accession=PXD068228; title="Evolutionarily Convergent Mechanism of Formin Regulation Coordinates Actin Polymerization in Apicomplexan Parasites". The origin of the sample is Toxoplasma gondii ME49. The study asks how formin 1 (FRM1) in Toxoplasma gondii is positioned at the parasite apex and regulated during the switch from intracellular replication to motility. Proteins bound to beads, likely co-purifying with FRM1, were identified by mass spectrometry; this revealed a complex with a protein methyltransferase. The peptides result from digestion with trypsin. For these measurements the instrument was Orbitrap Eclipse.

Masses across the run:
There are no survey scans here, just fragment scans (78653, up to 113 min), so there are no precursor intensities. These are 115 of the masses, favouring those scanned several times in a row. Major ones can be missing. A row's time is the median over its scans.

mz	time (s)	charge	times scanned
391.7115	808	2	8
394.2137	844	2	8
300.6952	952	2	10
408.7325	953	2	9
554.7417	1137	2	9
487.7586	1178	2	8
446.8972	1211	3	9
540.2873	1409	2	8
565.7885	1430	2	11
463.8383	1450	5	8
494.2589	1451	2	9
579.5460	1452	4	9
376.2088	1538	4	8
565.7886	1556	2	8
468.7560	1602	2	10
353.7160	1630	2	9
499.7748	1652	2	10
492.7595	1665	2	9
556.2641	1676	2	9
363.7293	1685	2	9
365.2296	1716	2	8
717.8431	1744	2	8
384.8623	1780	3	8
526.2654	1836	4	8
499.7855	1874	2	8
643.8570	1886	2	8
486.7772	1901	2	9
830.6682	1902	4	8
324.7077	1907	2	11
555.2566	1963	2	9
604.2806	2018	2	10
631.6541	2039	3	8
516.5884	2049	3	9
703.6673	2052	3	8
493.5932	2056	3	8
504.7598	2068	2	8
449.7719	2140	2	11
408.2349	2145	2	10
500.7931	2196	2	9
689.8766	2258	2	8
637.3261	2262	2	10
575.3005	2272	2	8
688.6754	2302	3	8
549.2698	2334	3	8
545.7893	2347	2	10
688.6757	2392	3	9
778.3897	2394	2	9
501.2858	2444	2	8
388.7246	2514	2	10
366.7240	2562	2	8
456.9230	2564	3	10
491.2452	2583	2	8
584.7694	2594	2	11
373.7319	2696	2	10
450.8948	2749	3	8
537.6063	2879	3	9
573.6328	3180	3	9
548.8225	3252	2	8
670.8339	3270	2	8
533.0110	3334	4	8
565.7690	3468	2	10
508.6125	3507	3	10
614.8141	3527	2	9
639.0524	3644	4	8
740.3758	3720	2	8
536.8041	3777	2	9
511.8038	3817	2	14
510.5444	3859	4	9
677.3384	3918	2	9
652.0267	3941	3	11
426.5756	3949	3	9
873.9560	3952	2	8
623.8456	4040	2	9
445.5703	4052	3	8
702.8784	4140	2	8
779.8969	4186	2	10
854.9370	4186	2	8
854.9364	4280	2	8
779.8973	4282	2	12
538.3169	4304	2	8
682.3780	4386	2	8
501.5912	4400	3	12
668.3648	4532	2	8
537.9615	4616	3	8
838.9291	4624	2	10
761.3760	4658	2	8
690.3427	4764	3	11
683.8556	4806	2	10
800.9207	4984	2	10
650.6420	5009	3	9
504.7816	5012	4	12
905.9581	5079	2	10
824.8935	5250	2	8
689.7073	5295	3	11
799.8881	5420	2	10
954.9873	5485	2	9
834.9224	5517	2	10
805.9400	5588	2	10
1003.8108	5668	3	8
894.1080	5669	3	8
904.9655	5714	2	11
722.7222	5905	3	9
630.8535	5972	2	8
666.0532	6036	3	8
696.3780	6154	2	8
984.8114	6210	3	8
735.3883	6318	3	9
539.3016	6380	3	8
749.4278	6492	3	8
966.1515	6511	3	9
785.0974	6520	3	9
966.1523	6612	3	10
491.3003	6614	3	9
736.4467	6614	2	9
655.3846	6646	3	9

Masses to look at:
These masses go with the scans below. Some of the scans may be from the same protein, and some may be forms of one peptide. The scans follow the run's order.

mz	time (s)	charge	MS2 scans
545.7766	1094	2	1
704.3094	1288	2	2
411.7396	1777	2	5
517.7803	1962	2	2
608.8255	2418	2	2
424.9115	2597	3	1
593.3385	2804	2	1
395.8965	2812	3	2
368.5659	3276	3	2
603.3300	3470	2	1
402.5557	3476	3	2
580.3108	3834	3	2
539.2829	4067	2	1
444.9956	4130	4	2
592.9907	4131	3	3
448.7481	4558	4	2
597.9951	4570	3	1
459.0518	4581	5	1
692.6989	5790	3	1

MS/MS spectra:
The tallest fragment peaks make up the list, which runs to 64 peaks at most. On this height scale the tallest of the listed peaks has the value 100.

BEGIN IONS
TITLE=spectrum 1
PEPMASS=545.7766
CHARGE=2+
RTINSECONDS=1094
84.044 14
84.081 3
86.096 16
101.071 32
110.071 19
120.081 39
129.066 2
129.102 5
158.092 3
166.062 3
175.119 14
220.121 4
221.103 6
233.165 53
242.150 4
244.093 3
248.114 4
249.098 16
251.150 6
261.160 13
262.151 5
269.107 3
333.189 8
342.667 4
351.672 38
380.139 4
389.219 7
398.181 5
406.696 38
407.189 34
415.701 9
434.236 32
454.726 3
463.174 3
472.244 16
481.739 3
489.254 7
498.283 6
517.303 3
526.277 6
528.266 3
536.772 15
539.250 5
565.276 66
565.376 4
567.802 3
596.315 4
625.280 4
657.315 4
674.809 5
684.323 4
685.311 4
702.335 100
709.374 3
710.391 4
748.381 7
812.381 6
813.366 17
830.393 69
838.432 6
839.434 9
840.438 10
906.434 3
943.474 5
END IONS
Putative peptide: FLQHMTASR [secure]
Fragment ions:
175.12 → y_1
262.15 → y_2
333.19 → y_3
434.24 → y_4
565.28 → y_5
702.34 → y_6
351.67 → y_6 2+
830.39 → y_7
415.70 → y_7 2+
943.47 → y_8
472.24 → y_8 2+
261.16 → b_2
389.22 → b_3
526.28 → b_4
657.32 → b_5
158.09 → y_1-NH3
684.32 → y_6-H2O
685.31 → y_6-NH3
342.67 → y_6-H2O 2+
813.37 → y_7-NH3
407.19 → y_7-NH3 2+
812.38 → b_7-NH3
406.70 → b_7-NH3 2+
233.17 → a_2
498.28 → a_4
536.77 → prec-H2O 2+
242.15 → int(LQ)
269.11 → int(HM)
84.04 → Imm-Q-NH3
86.10 → Imm-L/I
101.07 → Imm-Q
110.07 → Imm-H
120.08 → Imm-F

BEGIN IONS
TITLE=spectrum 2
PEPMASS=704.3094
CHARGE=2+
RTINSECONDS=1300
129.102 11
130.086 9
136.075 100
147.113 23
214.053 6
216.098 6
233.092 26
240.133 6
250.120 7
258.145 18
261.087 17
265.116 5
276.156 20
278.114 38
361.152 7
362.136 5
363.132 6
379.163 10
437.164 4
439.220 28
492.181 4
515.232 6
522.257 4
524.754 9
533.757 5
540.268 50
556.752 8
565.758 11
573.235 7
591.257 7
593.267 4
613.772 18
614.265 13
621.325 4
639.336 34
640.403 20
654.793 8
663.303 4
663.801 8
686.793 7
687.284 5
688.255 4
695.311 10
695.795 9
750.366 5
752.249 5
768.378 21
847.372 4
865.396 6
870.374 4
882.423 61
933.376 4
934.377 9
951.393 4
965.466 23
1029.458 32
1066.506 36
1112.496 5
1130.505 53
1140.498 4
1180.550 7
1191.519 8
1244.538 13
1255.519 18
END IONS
Putative peptide: YNTM[+15.9949]NEVTYEK [secure]
Fragment ions:
147.11 → y_1
276.16 → y_2
439.22 → y_3
540.27 → y_4
639.34 → y_5
768.38 → y_6
882.42 → y_7
1029.46 → y_8
515.23 → y_8 2+
1130.51 → y_9
565.76 → y_9 2+
1244.54 → y_10
278.11 → b_2
379.16 → b_3
129.10 → y_1-H2O
130.09 → y_1-NH3
258.15 → y_2-H2O
522.26 → y_4-H2O
621.33 → y_5-H2O
750.37 → y_6-H2O
865.40 → y_7-NH3
965.47 → y_8-CH4SO
1066.51 → y_9-CH4SO
1112.50 → y_9-H2O
533.76 → y_9-CH4SO 2+
556.75 → y_9-H2O 2+
1180.55 → y_10-CH4SO
613.77 → y_10-H2O 2+
614.27 → y_10-NH3 2+
261.09 → b_2-NH3
361.15 → b_3-H2O
362.14 → b_3-NH3
951.39 → b_8-H2O
250.12 → a_2
695.31 → prec-H2O 2+
695.80 → prec-NH3 2+
216.10 → int(NT)
265.12 → int(TY)
363.13 → int(NTM[+15.9949])
136.08 → Imm-Y

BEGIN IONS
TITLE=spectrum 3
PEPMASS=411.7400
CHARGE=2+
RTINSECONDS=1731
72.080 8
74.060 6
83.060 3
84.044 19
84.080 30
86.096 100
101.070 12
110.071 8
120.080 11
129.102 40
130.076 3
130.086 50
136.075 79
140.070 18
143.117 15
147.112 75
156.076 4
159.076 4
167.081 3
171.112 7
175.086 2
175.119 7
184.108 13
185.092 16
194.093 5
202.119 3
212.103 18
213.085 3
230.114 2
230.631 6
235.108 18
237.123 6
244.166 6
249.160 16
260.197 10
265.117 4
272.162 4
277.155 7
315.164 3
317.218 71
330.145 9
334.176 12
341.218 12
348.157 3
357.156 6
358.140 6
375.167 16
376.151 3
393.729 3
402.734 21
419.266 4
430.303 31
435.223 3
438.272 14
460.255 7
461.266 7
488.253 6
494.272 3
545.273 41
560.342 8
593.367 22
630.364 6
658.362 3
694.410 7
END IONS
Putative peptide: QTYIGIK [secure]
Fragment ions:
147.11 → y_1
260.20 → y_2
317.22 → y_3
430.30 → y_4
593.37 → y_5
694.41 → y_6
230.11 → b_2
129.10 → y_1-H2O
130.09 → y_1-NH3
212.10 → b_2-H2O
213.09 → b_2-NH3
375.17 → b_3-H2O
376.15 → b_3-NH3
488.25 → b_4-H2O
545.27 → b_5-H2O
658.36 → b_6-H2O
101.07 → a_1
202.12 → a_2
402.73 → prec-H2O 2+
143.12 → int(IG-CO)
171.11 → int(IG)
237.12 → int(TY-CO)
249.16 → int(YI-CO)
265.12 → int(TY)
277.16 → int(YI)
334.18 → int(YIG)
435.22 → int(TYIG)
74.06 → Imm-T
84.04 → Imm-Q-NH3
84.08 → Imm-K-NH3
86.10 → Imm-L/I
136.08 → Imm-Y

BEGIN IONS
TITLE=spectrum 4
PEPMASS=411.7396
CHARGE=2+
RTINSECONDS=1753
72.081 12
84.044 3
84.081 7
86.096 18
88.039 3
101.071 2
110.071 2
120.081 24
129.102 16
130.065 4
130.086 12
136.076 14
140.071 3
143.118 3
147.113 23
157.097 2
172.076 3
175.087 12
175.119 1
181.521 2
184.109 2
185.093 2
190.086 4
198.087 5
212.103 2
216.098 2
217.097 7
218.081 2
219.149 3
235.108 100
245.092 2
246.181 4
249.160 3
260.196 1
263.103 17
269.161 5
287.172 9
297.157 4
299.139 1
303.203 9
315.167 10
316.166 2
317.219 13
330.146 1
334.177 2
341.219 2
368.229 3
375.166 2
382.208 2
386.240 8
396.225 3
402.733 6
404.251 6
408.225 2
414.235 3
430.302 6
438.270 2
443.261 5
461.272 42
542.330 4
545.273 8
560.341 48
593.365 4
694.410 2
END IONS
The same precursor as scan 3 and at about the same time. The peaks in common include scan 3's y_1, y_2, y_3, y_4, y_5 and y_6.
Putative peptide: QTYIGIK [secure]
Fragment ions:
147.11 → y_1
260.20 → y_2
317.22 → y_3
430.30 → y_4
593.37 → y_5
694.41 → y_6
129.10 → y_1-H2O
130.09 → y_1-NH3
212.10 → b_2-H2O
375.17 → b_3-H2O
545.27 → b_5-H2O
101.07 → a_1
402.73 → prec-H2O 2+
334.18 → int(YIG)
84.04 → Imm-Q-NH3
84.08 → Imm-K-NH3
86.10 → Imm-L/I
136.08 → Imm-Y
Likely interfering peptide: DFVGTGVK, 2+, precursor 411.72. Ions: y_2 246.18, b_2 263.10, y_3 303.20, y_4 404.25, y_5 461.27, y_6 560.34

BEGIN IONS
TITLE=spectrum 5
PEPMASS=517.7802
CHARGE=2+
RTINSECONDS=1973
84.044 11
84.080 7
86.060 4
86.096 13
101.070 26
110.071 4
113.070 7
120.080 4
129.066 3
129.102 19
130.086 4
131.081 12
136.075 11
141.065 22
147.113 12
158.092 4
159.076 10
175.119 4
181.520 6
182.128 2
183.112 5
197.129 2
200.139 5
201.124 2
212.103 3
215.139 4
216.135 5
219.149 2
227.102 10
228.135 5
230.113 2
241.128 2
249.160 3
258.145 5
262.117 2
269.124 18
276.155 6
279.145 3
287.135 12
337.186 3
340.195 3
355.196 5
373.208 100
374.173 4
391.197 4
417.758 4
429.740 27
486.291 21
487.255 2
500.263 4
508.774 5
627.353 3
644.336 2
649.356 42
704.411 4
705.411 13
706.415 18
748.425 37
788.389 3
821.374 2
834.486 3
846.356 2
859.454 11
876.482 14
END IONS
Putative peptide: GTQVYLPEK [secure]
Fragment ions:
147.11 → y_1
276.16 → y_2
373.21 → y_3
486.29 → y_4
649.36 → y_5
748.43 → y_6
876.48 → y_7
159.08 → b_2
287.14 → b_3
129.10 → y_1-H2O
130.09 → y_1-NH3
258.15 → y_2-H2O
355.20 → y_3-H2O
859.45 → y_7-NH3
429.74 → y_7-H2O 2+
141.07 → b_2-H2O
269.12 → b_3-H2O
644.34 → b_6-H2O
131.08 → a_2
508.77 → prec-H2O 2+
200.14 → int(QV-CO)
212.10 → int(TQ-H2O)
227.10 → int(PE)
228.14 → int(QV)
230.11 → int(TQ)
391.20 → int(QVY)
84.04 → Imm-E-H2O
84.08 → Imm-K-NH3
86.10 → Imm-L/I
101.07 → Imm-Q
136.08 → Imm-Y

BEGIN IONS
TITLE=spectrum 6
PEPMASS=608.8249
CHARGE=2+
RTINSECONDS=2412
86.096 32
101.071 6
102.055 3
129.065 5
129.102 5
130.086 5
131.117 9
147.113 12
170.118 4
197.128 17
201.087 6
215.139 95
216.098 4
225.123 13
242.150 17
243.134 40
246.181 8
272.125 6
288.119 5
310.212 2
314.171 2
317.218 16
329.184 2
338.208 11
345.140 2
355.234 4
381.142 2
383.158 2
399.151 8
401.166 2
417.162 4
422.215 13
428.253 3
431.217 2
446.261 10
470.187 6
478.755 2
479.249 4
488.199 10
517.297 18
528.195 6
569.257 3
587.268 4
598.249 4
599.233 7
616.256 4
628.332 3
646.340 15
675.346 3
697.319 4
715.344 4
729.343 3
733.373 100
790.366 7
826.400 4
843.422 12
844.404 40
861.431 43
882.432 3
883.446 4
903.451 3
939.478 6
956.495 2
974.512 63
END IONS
Putative peptide: EILQSEAEAVK [secure]
Fragment ions:
147.11 → y_1
246.18 → y_2
317.22 → y_3
446.26 → y_4
517.30 → y_5
646.34 → y_6
733.37 → y_7
861.43 → y_8
431.22 → y_8 2+
974.51 → y_9
243.13 → b_2
129.10 → y_1-H2O
130.09 → y_1-NH3
428.25 → y_4-H2O
628.33 → y_6-H2O
843.42 → y_8-H2O
844.40 → y_8-NH3
422.22 → y_8-H2O 2+
478.76 → y_9-H2O 2+
479.25 → y_9-NH3 2+
225.12 → b_2-H2O
338.21 → b_3-H2O
102.06 → a_1
215.14 → a_2
201.09 → int(EA)
216.10 → int(QS)
242.15 → int(LQ)
272.13 → int(AEA)
288.12 → int(SEA)
329.18 → int(LQS)
345.14 → int(QSE)
355.23 → int(ILQ)
401.17 → int(EAEA)
417.16 → int(SEAE)
86.10 → Imm-L/I
101.07 → Imm-Q

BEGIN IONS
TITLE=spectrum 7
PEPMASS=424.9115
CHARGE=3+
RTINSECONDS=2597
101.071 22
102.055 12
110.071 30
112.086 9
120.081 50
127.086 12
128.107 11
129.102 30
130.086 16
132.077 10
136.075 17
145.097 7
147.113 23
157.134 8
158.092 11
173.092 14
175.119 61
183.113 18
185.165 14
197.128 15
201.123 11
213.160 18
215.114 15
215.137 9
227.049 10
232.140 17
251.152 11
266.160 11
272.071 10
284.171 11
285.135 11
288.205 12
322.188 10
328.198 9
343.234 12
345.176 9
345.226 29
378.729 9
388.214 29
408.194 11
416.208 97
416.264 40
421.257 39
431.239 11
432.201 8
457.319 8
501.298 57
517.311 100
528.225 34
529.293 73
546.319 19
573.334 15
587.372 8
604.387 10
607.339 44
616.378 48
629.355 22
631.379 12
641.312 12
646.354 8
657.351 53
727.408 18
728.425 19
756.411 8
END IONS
Putative peptide: RMGAIQVTALGR [secure]
Fragment ions:
175.12 → y_1
232.14 → y_2
345.23 → y_3
416.26 → y_4
517.31 → y_5
616.38 → y_6
416.21 → b_4
529.29 → b_5
657.35 → b_6
756.41 → b_7
158.09 → y_1-NH3
215.11 → y_2-NH3
328.20 → y_3-NH3
727.41 → y_7-NH3
388.21 → a_4
501.30 → a_5
629.36 → a_6
728.43 → a_7
145.10 → int(TA-CO)
173.09 → int(TA)
183.11 → int(VT-H2O)
201.12 → int(VT)
101.07 → Imm-Q
112.09 → Imm-R-NH3

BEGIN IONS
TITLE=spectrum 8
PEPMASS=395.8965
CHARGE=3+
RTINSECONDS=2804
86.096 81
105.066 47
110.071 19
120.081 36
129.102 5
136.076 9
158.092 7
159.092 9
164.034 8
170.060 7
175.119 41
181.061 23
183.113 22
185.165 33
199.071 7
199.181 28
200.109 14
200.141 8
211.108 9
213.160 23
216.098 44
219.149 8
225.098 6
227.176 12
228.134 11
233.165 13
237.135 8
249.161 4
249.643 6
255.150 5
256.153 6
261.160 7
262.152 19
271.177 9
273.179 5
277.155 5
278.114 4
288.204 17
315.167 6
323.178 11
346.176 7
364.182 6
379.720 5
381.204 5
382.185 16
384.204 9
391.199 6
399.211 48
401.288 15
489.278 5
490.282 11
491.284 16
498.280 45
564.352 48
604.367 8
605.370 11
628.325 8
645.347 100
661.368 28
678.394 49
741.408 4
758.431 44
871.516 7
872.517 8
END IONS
Putative peptide: SQVLIFVHSR [secure]
Fragment ions:
175.12 → y_1
262.15 → y_2
399.21 → y_3
200.11 → y_3 2+
498.28 → y_4
249.64 → y_4 2+
645.35 → y_5
323.18 → y_5 2+
758.43 → y_6
379.72 → y_6 2+
871.52 → y_7
216.10 → b_2
315.17 → b_3
158.09 → y_1-NH3
381.20 → y_3-H2O
382.19 → y_3-NH3
628.33 → y_5-NH3
741.41 → y_6-NH3
199.07 → b_2-NH3
185.17 → int(VL-CO)
199.18 → int(LI-CO)
200.14 → int(QV-CO)
213.16 → int(VL)
225.10 → int(HS)
227.18 → int(LI)
228.13 → int(QV)
233.17 → int(IF-CO)
237.14 → int(VH)
261.16 → int(IF)
384.20 → int(FVH)
86.10 → Imm-L/I
110.07 → Imm-H
120.08 → Imm-F
872.52 → y_7 13C

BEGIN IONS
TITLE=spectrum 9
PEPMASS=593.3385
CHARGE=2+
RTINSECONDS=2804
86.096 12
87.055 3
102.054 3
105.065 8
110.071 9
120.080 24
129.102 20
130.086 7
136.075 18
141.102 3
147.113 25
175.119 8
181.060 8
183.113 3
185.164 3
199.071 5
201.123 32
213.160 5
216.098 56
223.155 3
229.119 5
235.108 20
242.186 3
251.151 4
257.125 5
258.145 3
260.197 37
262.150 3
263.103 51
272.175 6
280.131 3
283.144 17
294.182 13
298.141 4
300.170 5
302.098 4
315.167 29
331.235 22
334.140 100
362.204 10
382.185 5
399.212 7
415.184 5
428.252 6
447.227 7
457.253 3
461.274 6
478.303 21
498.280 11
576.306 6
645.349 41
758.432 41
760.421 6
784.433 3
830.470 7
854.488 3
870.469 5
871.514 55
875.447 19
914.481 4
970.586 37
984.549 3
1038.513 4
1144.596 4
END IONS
Same neutral mass as scan 8, in a different charge state and at about the same time. Shared peaks include that scan's b_3, y_1, y_2, y_3, y_4, y_5, y_6 and y_7.
Putative peptide: SQVLIFVHSR [secure]
Fragment ions:
175.12 → y_1
262.15 → y_2
399.21 → y_3
498.28 → y_4
645.35 → y_5
758.43 → y_6
871.51 → y_7
970.59 → y_8
216.10 → b_2
315.17 → b_3
428.25 → b_4
382.19 → y_3-NH3
854.49 → y_7-NH3
199.07 → b_2-NH3
298.14 → b_3-NH3
86.10 → Imm-L/I
110.07 → Imm-H
120.08 → Imm-F

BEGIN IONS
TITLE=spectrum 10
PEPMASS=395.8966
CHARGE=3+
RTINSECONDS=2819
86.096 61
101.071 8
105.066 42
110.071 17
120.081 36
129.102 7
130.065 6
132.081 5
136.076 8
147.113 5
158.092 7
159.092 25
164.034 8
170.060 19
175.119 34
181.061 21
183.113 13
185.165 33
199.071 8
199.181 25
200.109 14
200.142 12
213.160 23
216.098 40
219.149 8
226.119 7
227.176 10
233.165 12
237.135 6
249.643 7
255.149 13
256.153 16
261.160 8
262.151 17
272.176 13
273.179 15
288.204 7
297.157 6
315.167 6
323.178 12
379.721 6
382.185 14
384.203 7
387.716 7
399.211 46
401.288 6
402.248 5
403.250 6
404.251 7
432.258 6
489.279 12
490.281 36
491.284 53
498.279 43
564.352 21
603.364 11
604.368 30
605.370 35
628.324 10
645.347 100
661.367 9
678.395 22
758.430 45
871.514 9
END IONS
The same precursor as scan 8 and at about the same time. Shared peaks include that scan's y_3 2+, y_4, y_4 2+, y_5, y_5 2+, y_6, y_6 2+ and y_7.
Putative peptide: SQVLIFVHSR [secure]
Fragment ions:
175.12 → y_1
262.15 → y_2
399.21 → y_3
200.11 → y_3 2+
498.28 → y_4
249.64 → y_4 2+
645.35 → y_5
323.18 → y_5 2+
758.43 → y_6
379.72 → y_6 2+
871.51 → y_7
216.10 → b_2
315.17 → b_3
158.09 → y_1-NH3
382.19 → y_3-NH3
628.32 → y_5-NH3
199.07 → b_2-NH3
297.16 → b_3-H2O
185.17 → int(VL-CO)
199.18 → int(LI-CO)
213.16 → int(VL)
227.18 → int(LI)
233.17 → int(IF-CO)
237.14 → int(VH)
261.16 → int(IF)
384.20 → int(FVH)
86.10 → Imm-L/I
101.07 → Imm-Q
110.07 → Imm-H
120.08 → Imm-F

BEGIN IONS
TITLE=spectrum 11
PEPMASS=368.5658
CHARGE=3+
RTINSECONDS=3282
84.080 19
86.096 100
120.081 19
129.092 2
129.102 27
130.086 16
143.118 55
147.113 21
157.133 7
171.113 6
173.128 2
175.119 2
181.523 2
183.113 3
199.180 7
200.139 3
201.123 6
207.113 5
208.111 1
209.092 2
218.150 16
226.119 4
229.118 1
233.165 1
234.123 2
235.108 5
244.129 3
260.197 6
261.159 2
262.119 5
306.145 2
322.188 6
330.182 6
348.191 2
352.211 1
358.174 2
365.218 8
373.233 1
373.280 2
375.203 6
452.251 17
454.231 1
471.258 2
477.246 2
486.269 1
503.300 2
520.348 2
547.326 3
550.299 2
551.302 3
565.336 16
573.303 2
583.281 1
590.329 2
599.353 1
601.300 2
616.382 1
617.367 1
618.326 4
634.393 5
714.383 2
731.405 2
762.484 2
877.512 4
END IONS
Putative peptide: ILDKNFLIK [secure]
Fragment ions:
147.11 → y_1
260.20 → y_2
373.28 → y_3
520.35 → y_4
634.39 → y_5
762.48 → y_6
877.51 → y_7
731.41 → b_6
129.10 → y_1-H2O
130.09 → y_1-NH3
617.37 → y_5-NH3
373.23 → y_6-NH3 2+
714.38 → b_6-NH3
199.18 → a_2
201.12 → int(LD-CO)
229.12 → int(LD)
233.17 → int(FL-CO)
234.12 → int(NF-CO)
244.13 → int(DK)
261.16 → int(FL)
262.12 → int(NF)
358.17 → int(DKN)
375.20 → int(NFL)
471.26 → int(LDKN)
503.30 → int(KNFL)
84.08 → Imm-K-NH3
86.10 → Imm-L/I
120.08 → Imm-F

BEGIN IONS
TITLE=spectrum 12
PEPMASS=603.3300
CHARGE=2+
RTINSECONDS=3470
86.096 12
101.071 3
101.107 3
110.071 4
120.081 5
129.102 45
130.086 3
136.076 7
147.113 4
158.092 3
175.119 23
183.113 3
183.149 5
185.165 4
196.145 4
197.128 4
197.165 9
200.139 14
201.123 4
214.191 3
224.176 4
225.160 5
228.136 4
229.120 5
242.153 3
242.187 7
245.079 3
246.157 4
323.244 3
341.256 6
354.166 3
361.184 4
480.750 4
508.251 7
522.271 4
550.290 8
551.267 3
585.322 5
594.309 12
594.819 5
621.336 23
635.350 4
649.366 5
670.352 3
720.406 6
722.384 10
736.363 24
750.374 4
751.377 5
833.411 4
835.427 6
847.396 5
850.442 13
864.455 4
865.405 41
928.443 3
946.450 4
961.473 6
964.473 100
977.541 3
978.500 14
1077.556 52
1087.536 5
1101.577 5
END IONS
Putative peptide: KLVEDLFADR [secure]
Fragment ions:
175.12 → y_1
361.18 → y_3
508.25 → y_4
621.34 → y_5
736.36 → y_6
865.41 → y_7
964.47 → y_8
1077.56 → y_9
242.19 → b_2
341.26 → b_3
585.32 → b_5
158.09 → y_1-NH3
847.40 → y_7-H2O
224.18 → b_2-H2O
225.16 → b_2-NH3
323.24 → b_3-H2O
101.11 → a_1
214.19 → a_2
594.82 → prec-NH3 2+
201.12 → int(VE-CO)
229.12 → int(VE)
86.10 → Imm-L/I
120.08 → Imm-F

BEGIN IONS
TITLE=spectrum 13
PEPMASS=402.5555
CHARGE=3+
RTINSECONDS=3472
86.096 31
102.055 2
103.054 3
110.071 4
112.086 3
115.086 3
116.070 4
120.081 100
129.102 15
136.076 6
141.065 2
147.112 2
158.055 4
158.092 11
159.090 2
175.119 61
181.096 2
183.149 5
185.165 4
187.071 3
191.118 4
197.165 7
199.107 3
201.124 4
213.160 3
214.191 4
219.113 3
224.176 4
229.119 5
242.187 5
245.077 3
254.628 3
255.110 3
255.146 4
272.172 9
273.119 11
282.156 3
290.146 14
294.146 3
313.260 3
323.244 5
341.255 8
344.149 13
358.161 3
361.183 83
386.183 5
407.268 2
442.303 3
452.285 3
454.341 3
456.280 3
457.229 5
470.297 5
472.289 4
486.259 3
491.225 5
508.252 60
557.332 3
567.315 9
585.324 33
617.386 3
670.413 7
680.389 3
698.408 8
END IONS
The same neutral mass as scan 12, in a different charge state and at about the same time. Recurring here: scan 12's b_2, b_3, b_5, y_1, y_3 and y_4.
Putative peptide: KLVEDLFADR [secure]
Fragment ions:
175.12 → y_1
290.15 → y_2
361.18 → y_3
181.10 → y_3 2+
508.25 → y_4
254.63 → y_4 2+
242.19 → b_2
341.26 → b_3
470.30 → b_4
585.32 → b_5
698.41 → b_6
158.09 → y_1-NH3
273.12 → y_2-NH3
491.23 → y_4-NH3
224.18 → b_2-H2O
323.24 → b_3-H2O
452.29 → b_4-H2O
567.32 → b_5-H2O
214.19 → a_2
313.26 → a_3
442.30 → a_4
557.33 → a_5
670.41 → a_6
185.17 → int(LV-CO)
187.07 → int(AD)
191.12 → int(FA-CO)
201.12 → int(VE-CO)
213.16 → int(LV)
219.11 → int(FA)
229.12 → int(VE)
245.08 → int(ED)
358.16 → int(EDL)
457.23 → int(LVED)
86.10 → Imm-L/I
102.06 → Imm-E
112.09 → Imm-R-NH3
120.08 → Imm-F

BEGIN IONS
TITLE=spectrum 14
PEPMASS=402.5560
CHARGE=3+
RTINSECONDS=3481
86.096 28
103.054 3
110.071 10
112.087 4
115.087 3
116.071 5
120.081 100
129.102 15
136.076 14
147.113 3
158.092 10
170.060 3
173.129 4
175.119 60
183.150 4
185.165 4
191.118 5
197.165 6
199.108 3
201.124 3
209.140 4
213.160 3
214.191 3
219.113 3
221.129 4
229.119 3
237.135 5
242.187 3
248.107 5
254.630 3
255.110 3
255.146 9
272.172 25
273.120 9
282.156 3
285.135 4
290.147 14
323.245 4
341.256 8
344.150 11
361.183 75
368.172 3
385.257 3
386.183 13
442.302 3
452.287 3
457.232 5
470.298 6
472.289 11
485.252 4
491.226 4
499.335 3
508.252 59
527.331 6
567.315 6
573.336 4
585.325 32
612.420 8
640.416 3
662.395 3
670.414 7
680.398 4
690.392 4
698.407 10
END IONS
The same neutral mass as scan 12, in a different charge state and at about the same time. Shared peaks include that scan's b_2, b_3, b_5, y_1, y_3 and y_4.
Putative peptide: KLVEDLFADR [secure]
Fragment ions:
175.12 → y_1
290.15 → y_2
361.18 → y_3
508.25 → y_4
254.63 → y_4 2+
242.19 → b_2
341.26 → b_3
470.30 → b_4
585.33 → b_5
698.41 → b_6
158.09 → y_1-NH3
273.12 → y_2-NH3
491.23 → y_4-NH3
323.25 → b_3-H2O
452.29 → b_4-H2O
567.32 → b_5-H2O
680.40 → b_6-H2O
214.19 → a_2
442.30 → a_4
670.41 → a_6
185.17 → int(LV-CO)
191.12 → int(FA-CO)
201.12 → int(VE-CO)
213.16 → int(LV)
219.11 → int(FA)
229.12 → int(VE)
457.23 → int(LVED)
86.10 → Imm-L/I
112.09 → Imm-R-NH3
120.08 → Imm-F
Likely interfering peptide: TFHVFTSIPR, 3+, precursor 402.22. Ions: y_2 272.17, y_3 385.26, b_3 386.18, y_4 472.29, b_4 485.25, y_5 573.34

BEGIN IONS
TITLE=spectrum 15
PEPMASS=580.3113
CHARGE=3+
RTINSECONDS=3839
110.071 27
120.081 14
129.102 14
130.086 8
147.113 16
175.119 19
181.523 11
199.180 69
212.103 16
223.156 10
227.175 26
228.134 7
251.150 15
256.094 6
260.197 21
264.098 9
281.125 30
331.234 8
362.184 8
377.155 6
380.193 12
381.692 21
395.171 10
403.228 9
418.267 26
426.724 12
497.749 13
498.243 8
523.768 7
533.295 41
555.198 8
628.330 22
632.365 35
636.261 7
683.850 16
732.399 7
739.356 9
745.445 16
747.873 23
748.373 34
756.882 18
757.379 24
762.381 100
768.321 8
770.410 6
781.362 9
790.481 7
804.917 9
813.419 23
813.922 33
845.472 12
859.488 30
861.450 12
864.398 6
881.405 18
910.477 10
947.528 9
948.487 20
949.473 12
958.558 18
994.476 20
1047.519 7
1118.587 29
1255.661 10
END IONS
Putative peptide: LLEQHC[+57.0215]VNLVDSALK [secure]
Fragment ions:
147.11 → y_1
260.20 → y_2
331.23 → y_3
418.27 → y_4
533.30 → y_5
632.37 → y_6
745.45 → y_7
859.49 → y_8
958.56 → y_9
1118.59 → y_10
628.33 → y_11 2+
756.88 → y_13 2+
813.42 → y_14 2+
227.18 → b_2
781.36 → b_6
994.48 → b_8
129.10 → y_1-H2O
130.09 → y_1-NH3
683.85 → y_12-NH3 2+
747.87 → y_13-H2O 2+
748.37 → y_13-NH3 2+
199.18 → a_2
228.13 → int(NL)
377.16 → int(EQH-H2O)
395.17 → int(EQH)
555.20 → int(EQHC[+57.0215])
110.07 → Imm-H
757.38 → y_13 2+ 13C
813.92 → y_14 2+ 13C

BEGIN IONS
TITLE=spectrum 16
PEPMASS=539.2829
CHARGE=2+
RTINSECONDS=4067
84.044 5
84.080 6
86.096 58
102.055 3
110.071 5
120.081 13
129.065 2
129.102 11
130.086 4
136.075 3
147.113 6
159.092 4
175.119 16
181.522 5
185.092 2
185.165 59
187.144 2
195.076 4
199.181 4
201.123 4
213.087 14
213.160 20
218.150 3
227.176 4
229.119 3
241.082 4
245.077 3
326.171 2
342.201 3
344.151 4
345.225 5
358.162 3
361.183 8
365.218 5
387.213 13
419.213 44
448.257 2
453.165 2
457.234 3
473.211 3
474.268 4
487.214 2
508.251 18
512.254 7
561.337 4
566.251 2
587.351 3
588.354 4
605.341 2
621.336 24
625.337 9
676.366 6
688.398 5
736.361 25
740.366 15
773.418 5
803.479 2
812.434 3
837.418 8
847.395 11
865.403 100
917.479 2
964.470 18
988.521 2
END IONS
Compared with scan 13, this peptide measures about 128.09 Da lighter. The peaks in common include that scan's y_1, y_3 and y_4. Shifted by that mass: scan 13's b_3 to 213.16 (b_2 here), b_4 to 342.20 (b_3 here), b_5 to 457.23 (b_4 here).
Putative peptide: LVEDLFADR [secure]
Fragment ions:
175.12 → y_1
361.18 → y_3
508.25 → y_4
621.34 → y_5
736.36 → y_6
865.40 → y_7
964.47 → y_8
213.16 → b_2
342.20 → b_3
457.23 → b_4
847.40 → y_7-H2O
185.17 → a_2
201.12 → int(VE-CO)
229.12 → int(VE)
245.08 → int(ED)
358.16 → int(EDL)
84.04 → Imm-E-H2O
86.10 → Imm-L/I
102.06 → Imm-E
120.08 → Imm-F
Likely interfering peptide: ILVKNDELTLEGIR, 3+, precursor 538.31. Ions: b_2 227.18, y_3 345.23, y_4 474.27, y_5 587.35, y_6 688.40

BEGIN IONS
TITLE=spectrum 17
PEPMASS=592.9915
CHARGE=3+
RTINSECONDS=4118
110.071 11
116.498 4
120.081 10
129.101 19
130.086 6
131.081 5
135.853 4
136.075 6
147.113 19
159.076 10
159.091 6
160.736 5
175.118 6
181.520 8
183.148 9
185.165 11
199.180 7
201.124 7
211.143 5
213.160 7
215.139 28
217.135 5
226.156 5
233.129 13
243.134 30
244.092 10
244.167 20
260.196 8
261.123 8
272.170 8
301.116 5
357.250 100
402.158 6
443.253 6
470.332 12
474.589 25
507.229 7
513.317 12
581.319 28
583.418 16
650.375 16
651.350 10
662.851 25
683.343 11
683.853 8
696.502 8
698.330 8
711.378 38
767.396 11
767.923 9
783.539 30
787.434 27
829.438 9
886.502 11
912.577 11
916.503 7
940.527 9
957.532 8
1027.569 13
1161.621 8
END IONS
Putative peptide: ELLPYGFAVHHAGLPR [secure]
Fragment ions:
175.12 → y_1
272.17 → y_2
513.32 → y_5
650.38 → y_6
787.43 → y_7
886.50 → y_8
957.53 → y_9
1161.62 → y_11
581.32 → y_11 2+
662.85 → y_12 2+
711.38 → y_13 2+
474.59 → y_13 3+
767.92 → y_14 2+
243.13 → b_2
940.53 → y_9-NH3
215.14 → a_2
110.07 → Imm-H
120.08 → Imm-F
136.08 → Imm-Y
Likely interfering peptide: TGNESILIPLK, 2+, precursor 592.85. Ions: y_1 147.11, b_2 159.08, y_2 260.20, y_3 357.25, y_4 470.33, y_5 583.42, y_6 696.50, y_7 783.54, y_8 912.58

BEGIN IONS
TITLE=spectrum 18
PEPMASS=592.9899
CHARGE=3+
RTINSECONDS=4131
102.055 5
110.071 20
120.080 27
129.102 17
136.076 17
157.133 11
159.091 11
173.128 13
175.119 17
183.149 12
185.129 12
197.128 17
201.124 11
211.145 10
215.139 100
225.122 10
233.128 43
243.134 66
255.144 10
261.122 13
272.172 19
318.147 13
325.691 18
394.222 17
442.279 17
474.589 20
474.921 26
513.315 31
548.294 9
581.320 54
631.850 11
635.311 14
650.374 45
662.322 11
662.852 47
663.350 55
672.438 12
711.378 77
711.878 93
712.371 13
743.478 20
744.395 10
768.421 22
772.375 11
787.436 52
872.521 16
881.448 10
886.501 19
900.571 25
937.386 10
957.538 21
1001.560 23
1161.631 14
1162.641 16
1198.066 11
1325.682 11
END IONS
The same precursor as scan 17 and at about the same time. Recurring here: that scan's y_7, y_8, y_9, y_11, y_11 2+, y_12 2+, y_13 2+ and y_13 3+.
Putative peptide: ELLPYGFAVHHAGLPR [secure]
Fragment ions:
175.12 → y_1
272.17 → y_2
442.28 → y_4
513.32 → y_5
650.37 → y_6
325.69 → y_6 2+
787.44 → y_7
394.22 → y_7 2+
886.50 → y_8
957.54 → y_9
1161.63 → y_11
581.32 → y_11 2+
662.85 → y_12 2+
711.38 → y_13 2+
474.59 → y_13 3+
243.13 → b_2
255.14 → y_2-NH3
225.12 → b_2-H2O
744.40 → b_14-H2O 2+
102.06 → a_1
215.14 → a_2
183.15 → int(LP-CO)
211.15 → int(LP)
233.13 → int(PY-CO)
261.12 → int(PY)
318.15 → int(PYG)
110.07 → Imm-H
120.08 → Imm-F
136.08 → Imm-Y
474.92 → y_13 3+ 13C
663.35 → y_12 2+ 13C
711.88 → y_13 2+ 13C
1162.64 → y_11 13C

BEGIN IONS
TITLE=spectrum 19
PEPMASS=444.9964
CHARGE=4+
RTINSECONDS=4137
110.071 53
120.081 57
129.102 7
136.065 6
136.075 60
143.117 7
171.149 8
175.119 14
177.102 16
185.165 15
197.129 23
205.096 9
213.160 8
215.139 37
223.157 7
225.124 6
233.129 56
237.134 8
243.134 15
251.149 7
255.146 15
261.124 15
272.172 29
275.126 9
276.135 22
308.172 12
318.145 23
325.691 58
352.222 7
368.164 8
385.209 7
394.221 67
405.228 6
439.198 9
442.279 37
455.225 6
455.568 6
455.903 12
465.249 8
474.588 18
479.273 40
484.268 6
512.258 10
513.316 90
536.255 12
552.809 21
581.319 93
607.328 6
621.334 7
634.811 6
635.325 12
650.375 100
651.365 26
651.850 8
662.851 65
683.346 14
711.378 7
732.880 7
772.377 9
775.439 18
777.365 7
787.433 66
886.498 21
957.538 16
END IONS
Same neutral mass as scan 17, in a different charge state and at about the same time. Shared peaks include scan 17's y_6, y_7, y_8, y_9, y_11 2+, y_12 2+, y_13 2+ and y_13 3+.
Putative peptide: ELLPYGFAVHHAGLPR [secure]
Fragment ions:
175.12 → y_1
272.17 → y_2
442.28 → y_4
513.32 → y_5
650.38 → y_6
325.69 → y_6 2+
787.43 → y_7
394.22 → y_7 2+
886.50 → y_8
957.54 → y_9
479.27 → y_9 2+
552.81 → y_10 2+
581.32 → y_11 2+
662.85 → y_12 2+
711.38 → y_13 2+
474.59 → y_13 3+
243.13 → b_2
255.15 → y_2-NH3
225.12 → b_2-H2O
215.14 → a_2
177.10 → int(GF-CO)
205.10 → int(GF)
233.13 → int(PY-CO)
237.13 → int(VH)
261.12 → int(PY)
275.13 → int(HH)
276.14 → int(GFA)
308.17 → int(AVH)
318.15 → int(PYG)
368.16 → int(YGF)
439.20 → int(YGFA)
536.26 → int(PYGFA)
635.33 → int(PYGFAV)
110.07 → Imm-H
120.08 → Imm-F
136.08 → Imm-Y

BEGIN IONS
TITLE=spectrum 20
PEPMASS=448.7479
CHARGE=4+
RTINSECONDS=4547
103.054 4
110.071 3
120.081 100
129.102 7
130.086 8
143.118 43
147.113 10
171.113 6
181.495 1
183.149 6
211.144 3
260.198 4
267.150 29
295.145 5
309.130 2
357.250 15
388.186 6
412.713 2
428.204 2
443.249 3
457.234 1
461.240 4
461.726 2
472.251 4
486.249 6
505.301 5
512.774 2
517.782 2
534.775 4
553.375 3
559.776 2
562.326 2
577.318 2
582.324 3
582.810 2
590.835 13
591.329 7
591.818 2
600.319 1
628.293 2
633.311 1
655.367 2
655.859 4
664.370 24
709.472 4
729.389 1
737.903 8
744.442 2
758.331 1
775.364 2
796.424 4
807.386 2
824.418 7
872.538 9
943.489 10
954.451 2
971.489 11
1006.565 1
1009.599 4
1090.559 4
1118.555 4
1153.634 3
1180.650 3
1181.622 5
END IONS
Putative peptide: GLFFFGNHYRPVPLK [secure]
Fragment ions:
147.11 → y_1
260.20 → y_2
357.25 → y_3
553.38 → y_5
709.47 → y_6
872.54 → y_7
1009.60 → y_8
505.30 → y_8 2+
562.33 → y_9 2+
1180.65 → y_10
590.84 → y_10 2+
664.37 → y_11 2+
443.25 → y_11 3+
737.90 → y_12 2+
171.11 → b_2
129.10 → y_1-H2O
130.09 → y_1-NH3
582.32 → y_10-NH3 2+
655.86 → y_11-NH3 2+
729.39 → y_12-NH3 2+
143.12 → a_2
183.15 → int(PL-CO)
211.14 → int(PL)
267.15 → int(FF-CO)
295.15 → int(FF)
309.13 → int(GNH)
457.23 → int(HYR)
110.07 → Imm-H
120.08 → Imm-F

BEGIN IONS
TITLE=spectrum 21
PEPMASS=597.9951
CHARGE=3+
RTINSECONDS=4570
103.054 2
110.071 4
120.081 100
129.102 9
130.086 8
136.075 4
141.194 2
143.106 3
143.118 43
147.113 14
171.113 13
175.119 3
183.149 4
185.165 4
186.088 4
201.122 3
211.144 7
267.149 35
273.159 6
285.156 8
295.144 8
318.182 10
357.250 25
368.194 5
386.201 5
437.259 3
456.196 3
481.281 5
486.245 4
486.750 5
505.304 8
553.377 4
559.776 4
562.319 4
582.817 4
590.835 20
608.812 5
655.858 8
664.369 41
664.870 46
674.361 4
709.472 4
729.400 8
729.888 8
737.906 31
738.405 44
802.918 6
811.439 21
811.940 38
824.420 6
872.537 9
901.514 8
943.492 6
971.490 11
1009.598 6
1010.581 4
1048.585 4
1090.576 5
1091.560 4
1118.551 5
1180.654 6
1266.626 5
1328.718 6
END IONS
Same neutral mass as scan 20, in a different charge state and at about the same time. Shared peaks include that scan's y_7, y_8, y_8 2+, y_9 2+, y_10, y_10 2+, y_11 2+ and y_12 2+.
Putative peptide: GLFFFGNHYRPVPLK [secure]
Fragment ions:
147.11 → y_1
357.25 → y_3
553.38 → y_5
709.47 → y_6
872.54 → y_7
1009.60 → y_8
505.30 → y_8 2+
562.32 → y_9 2+
1180.65 → y_10
590.84 → y_10 2+
664.37 → y_11 2+
737.91 → y_12 2+
811.44 → y_13 2+
171.11 → b_2
318.18 → b_3
129.10 → y_1-H2O
130.09 → y_1-NH3
655.86 → y_11-NH3 2+
802.92 → y_13-NH3 2+
143.12 → a_2
183.15 → int(PL-CO)
211.14 → int(PL)
267.15 → int(FF-CO)
295.14 → int(FF)
110.07 → Imm-H
120.08 → Imm-F
136.08 → Imm-Y
664.87 → y_11 2+ 13C
738.41 → y_12 2+ 13C
811.94 → y_13 2+ 13C

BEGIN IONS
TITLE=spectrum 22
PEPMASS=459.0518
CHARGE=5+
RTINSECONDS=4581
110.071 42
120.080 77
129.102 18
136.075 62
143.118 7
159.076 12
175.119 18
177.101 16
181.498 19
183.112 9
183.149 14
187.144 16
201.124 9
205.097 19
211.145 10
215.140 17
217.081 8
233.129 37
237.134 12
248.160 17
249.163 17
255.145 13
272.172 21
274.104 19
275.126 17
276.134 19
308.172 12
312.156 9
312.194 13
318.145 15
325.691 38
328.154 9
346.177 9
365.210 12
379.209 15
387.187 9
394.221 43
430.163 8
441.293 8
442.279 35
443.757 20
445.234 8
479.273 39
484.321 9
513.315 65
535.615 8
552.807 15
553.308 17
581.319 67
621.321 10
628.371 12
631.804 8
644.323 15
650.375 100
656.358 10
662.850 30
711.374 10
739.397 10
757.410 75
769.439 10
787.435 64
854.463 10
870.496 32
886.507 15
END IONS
Compared with scan 19, the neutral mass is about 514.27 Da heavier. Shared peaks include scan 19's y_7, y_7 2+, y_8, y_9 2+, y_10 2+, y_11 2+, y_12 2+ and y_13 2+. Moved by the same mass: that scan's b_2 to 757.41 (b_7 here).
Putative peptide: TGDLKELLPYGFAVHHAGLPR [secure]
Fragment ions:
175.12 → y_1
272.17 → y_2
442.28 → y_4
513.32 → y_5
650.38 → y_6
325.69 → y_6 2+
787.44 → y_7
394.22 → y_7 2+
886.51 → y_8
443.76 → y_8 2+
479.27 → y_9 2+
552.81 → y_10 2+
581.32 → y_11 2+
662.85 → y_12 2+
711.37 → y_13 2+
159.08 → b_2
274.10 → b_3
387.19 → b_4
644.32 → b_6
757.41 → b_7
379.21 → b_7 2+
870.50 → b_8
255.15 → y_2-NH3
739.40 → b_7-H2O
177.10 → int(GF-CO)
183.15 → int(LP-CO)
205.10 → int(GF)
211.15 → int(LP)
237.13 → int(VH)
275.13 → int(HH)
276.13 → int(GFA)
308.17 → int(AVH)
318.15 → int(PYG)
445.23 → int(AVHH)
110.07 → Imm-H
120.08 → Imm-F
136.08 → Imm-Y
553.31 → y_10 2+ 13C

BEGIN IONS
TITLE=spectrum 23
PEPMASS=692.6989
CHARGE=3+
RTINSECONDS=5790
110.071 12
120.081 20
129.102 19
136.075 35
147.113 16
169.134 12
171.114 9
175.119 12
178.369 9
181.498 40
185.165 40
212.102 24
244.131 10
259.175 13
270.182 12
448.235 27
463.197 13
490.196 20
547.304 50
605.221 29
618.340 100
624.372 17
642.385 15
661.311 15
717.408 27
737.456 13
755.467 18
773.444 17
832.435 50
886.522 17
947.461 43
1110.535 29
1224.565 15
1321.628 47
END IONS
Putative peptide: LVGLSATLPNYDDVAVC[+57.0215]LR [secure]
Fragment ions:
175.12 → y_1
448.24 → y_3
547.30 → y_4
618.34 → y_5
717.41 → y_6
832.44 → y_7
947.46 → y_8
1110.54 → y_9
1224.57 → y_10
1321.63 → y_11
661.31 → y_11 2+
270.18 → b_3
642.39 → b_7
755.47 → b_8
624.37 → b_7-H2O
737.46 → b_8-H2O
185.17 → a_2
171.11 → int(GL)
212.10 → int(PN)
490.20 → int(PNYD)
605.22 → int(PNYDD)
136.08 → Imm-Y

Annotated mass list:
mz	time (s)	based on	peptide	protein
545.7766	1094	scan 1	FLQHMTASR	Activating signal cointegrator 1 complex subunit 3 family 1 ASCC3L1, putative (S8G5E6)
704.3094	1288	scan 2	YNTM[+15.9949]NEVTYEK	Activating signal cointegrator 1 complex subunit 3 family 1 ASCC3L1, putative (S8G5E6)
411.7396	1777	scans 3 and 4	QTYIGIK	Activating signal cointegrator 1 complex subunit 3 family 1 ASCC3L1, putative (S8G5E6)
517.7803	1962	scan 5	GTQVYLPEK	Activating signal cointegrator 1 complex subunit 3 family 1 ASCC3L1, putative (S8G5E6)
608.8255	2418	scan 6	EILQSEAEAVK	Activating signal cointegrator 1 complex subunit 3 family 1 ASCC3L1, putative (S8G5E6)
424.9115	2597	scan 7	RMGAIQVTALGR	Activating signal cointegrator 1 complex subunit 3 family 1 ASCC3L1, putative (S8G5E6)
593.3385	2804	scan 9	SQVLIFVHSR	Activating signal cointegrator 1 complex subunit 3 family 1 ASCC3L1, putative (S8G5E6)
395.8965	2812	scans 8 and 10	SQVLIFVHSR	Activating signal cointegrator 1 complex subunit 3 family 1 ASCC3L1, putative (S8G5E6)
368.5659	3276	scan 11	ILDKNFLIK	Activating signal cointegrator 1 complex subunit 3 family 1 ASCC3L1, putative (S8G5E6)
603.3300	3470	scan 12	KLVEDLFADR	Activating signal cointegrator 1 complex subunit 3 family 1 ASCC3L1, putative (S8G5E6)
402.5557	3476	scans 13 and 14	KLVEDLFADR	Activating signal cointegrator 1 complex subunit 3 family 1 ASCC3L1, putative (S8G5E6)
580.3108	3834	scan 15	LLEQHC[+57.0215]VNLVDSALK	Activating signal cointegrator 1 complex subunit 3 family 1 ASCC3L1, putative (S8G5E6)
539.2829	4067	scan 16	LVEDLFADR	Activating signal cointegrator 1 complex subunit 3 family 1 ASCC3L1, putative (S8G5E6)
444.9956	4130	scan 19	ELLPYGFAVHHAGLPR	Activating signal cointegrator 1 complex subunit 3 family 1 ASCC3L1, putative (S8G5E6)
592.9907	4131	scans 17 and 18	ELLPYGFAVHHAGLPR	Activating signal cointegrator 1 complex subunit 3 family 1 ASCC3L1, putative (S8G5E6)
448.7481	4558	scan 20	GLFFFGNHYRPVPLK	Activating signal cointegrator 1 complex subunit 3 family 1 ASCC3L1, putative (S8G5E6)
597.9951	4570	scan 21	GLFFFGNHYRPVPLK	Activating signal cointegrator 1 complex subunit 3 family 1 ASCC3L1, putative (S8G5E6)
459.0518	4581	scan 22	TGDLKELLPYGFAVHHAGLPR	Activating signal cointegrator 1 complex subunit 3 family 1 ASCC3L1, putative (S8G5E6)
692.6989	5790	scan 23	LVGLSATLPNYDDVAVC[+57.0215]LR	Activating signal cointegrator 1 complex subunit 3 family 1 ASCC3L1, putative (S8G5E6)

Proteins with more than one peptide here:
- Scans 1, 2, 3, 4, 5, 6, 7, 8, 9, 10, 11, 12, 13, 14, 15, 16, 17, 18, 19, 20, 21, 22 and 23: 15 peptides of Activating signal cointegrator 1 complex subunit 3 family 1 ASCC3L1, putative (TGME49_223390, S8G5E6). These scans cover residues 702-720, 726-747, 755-765, 773-782, 805-845, 849-858, 884-892, 1002-1025 and 1029-1040 of its 2207 residues.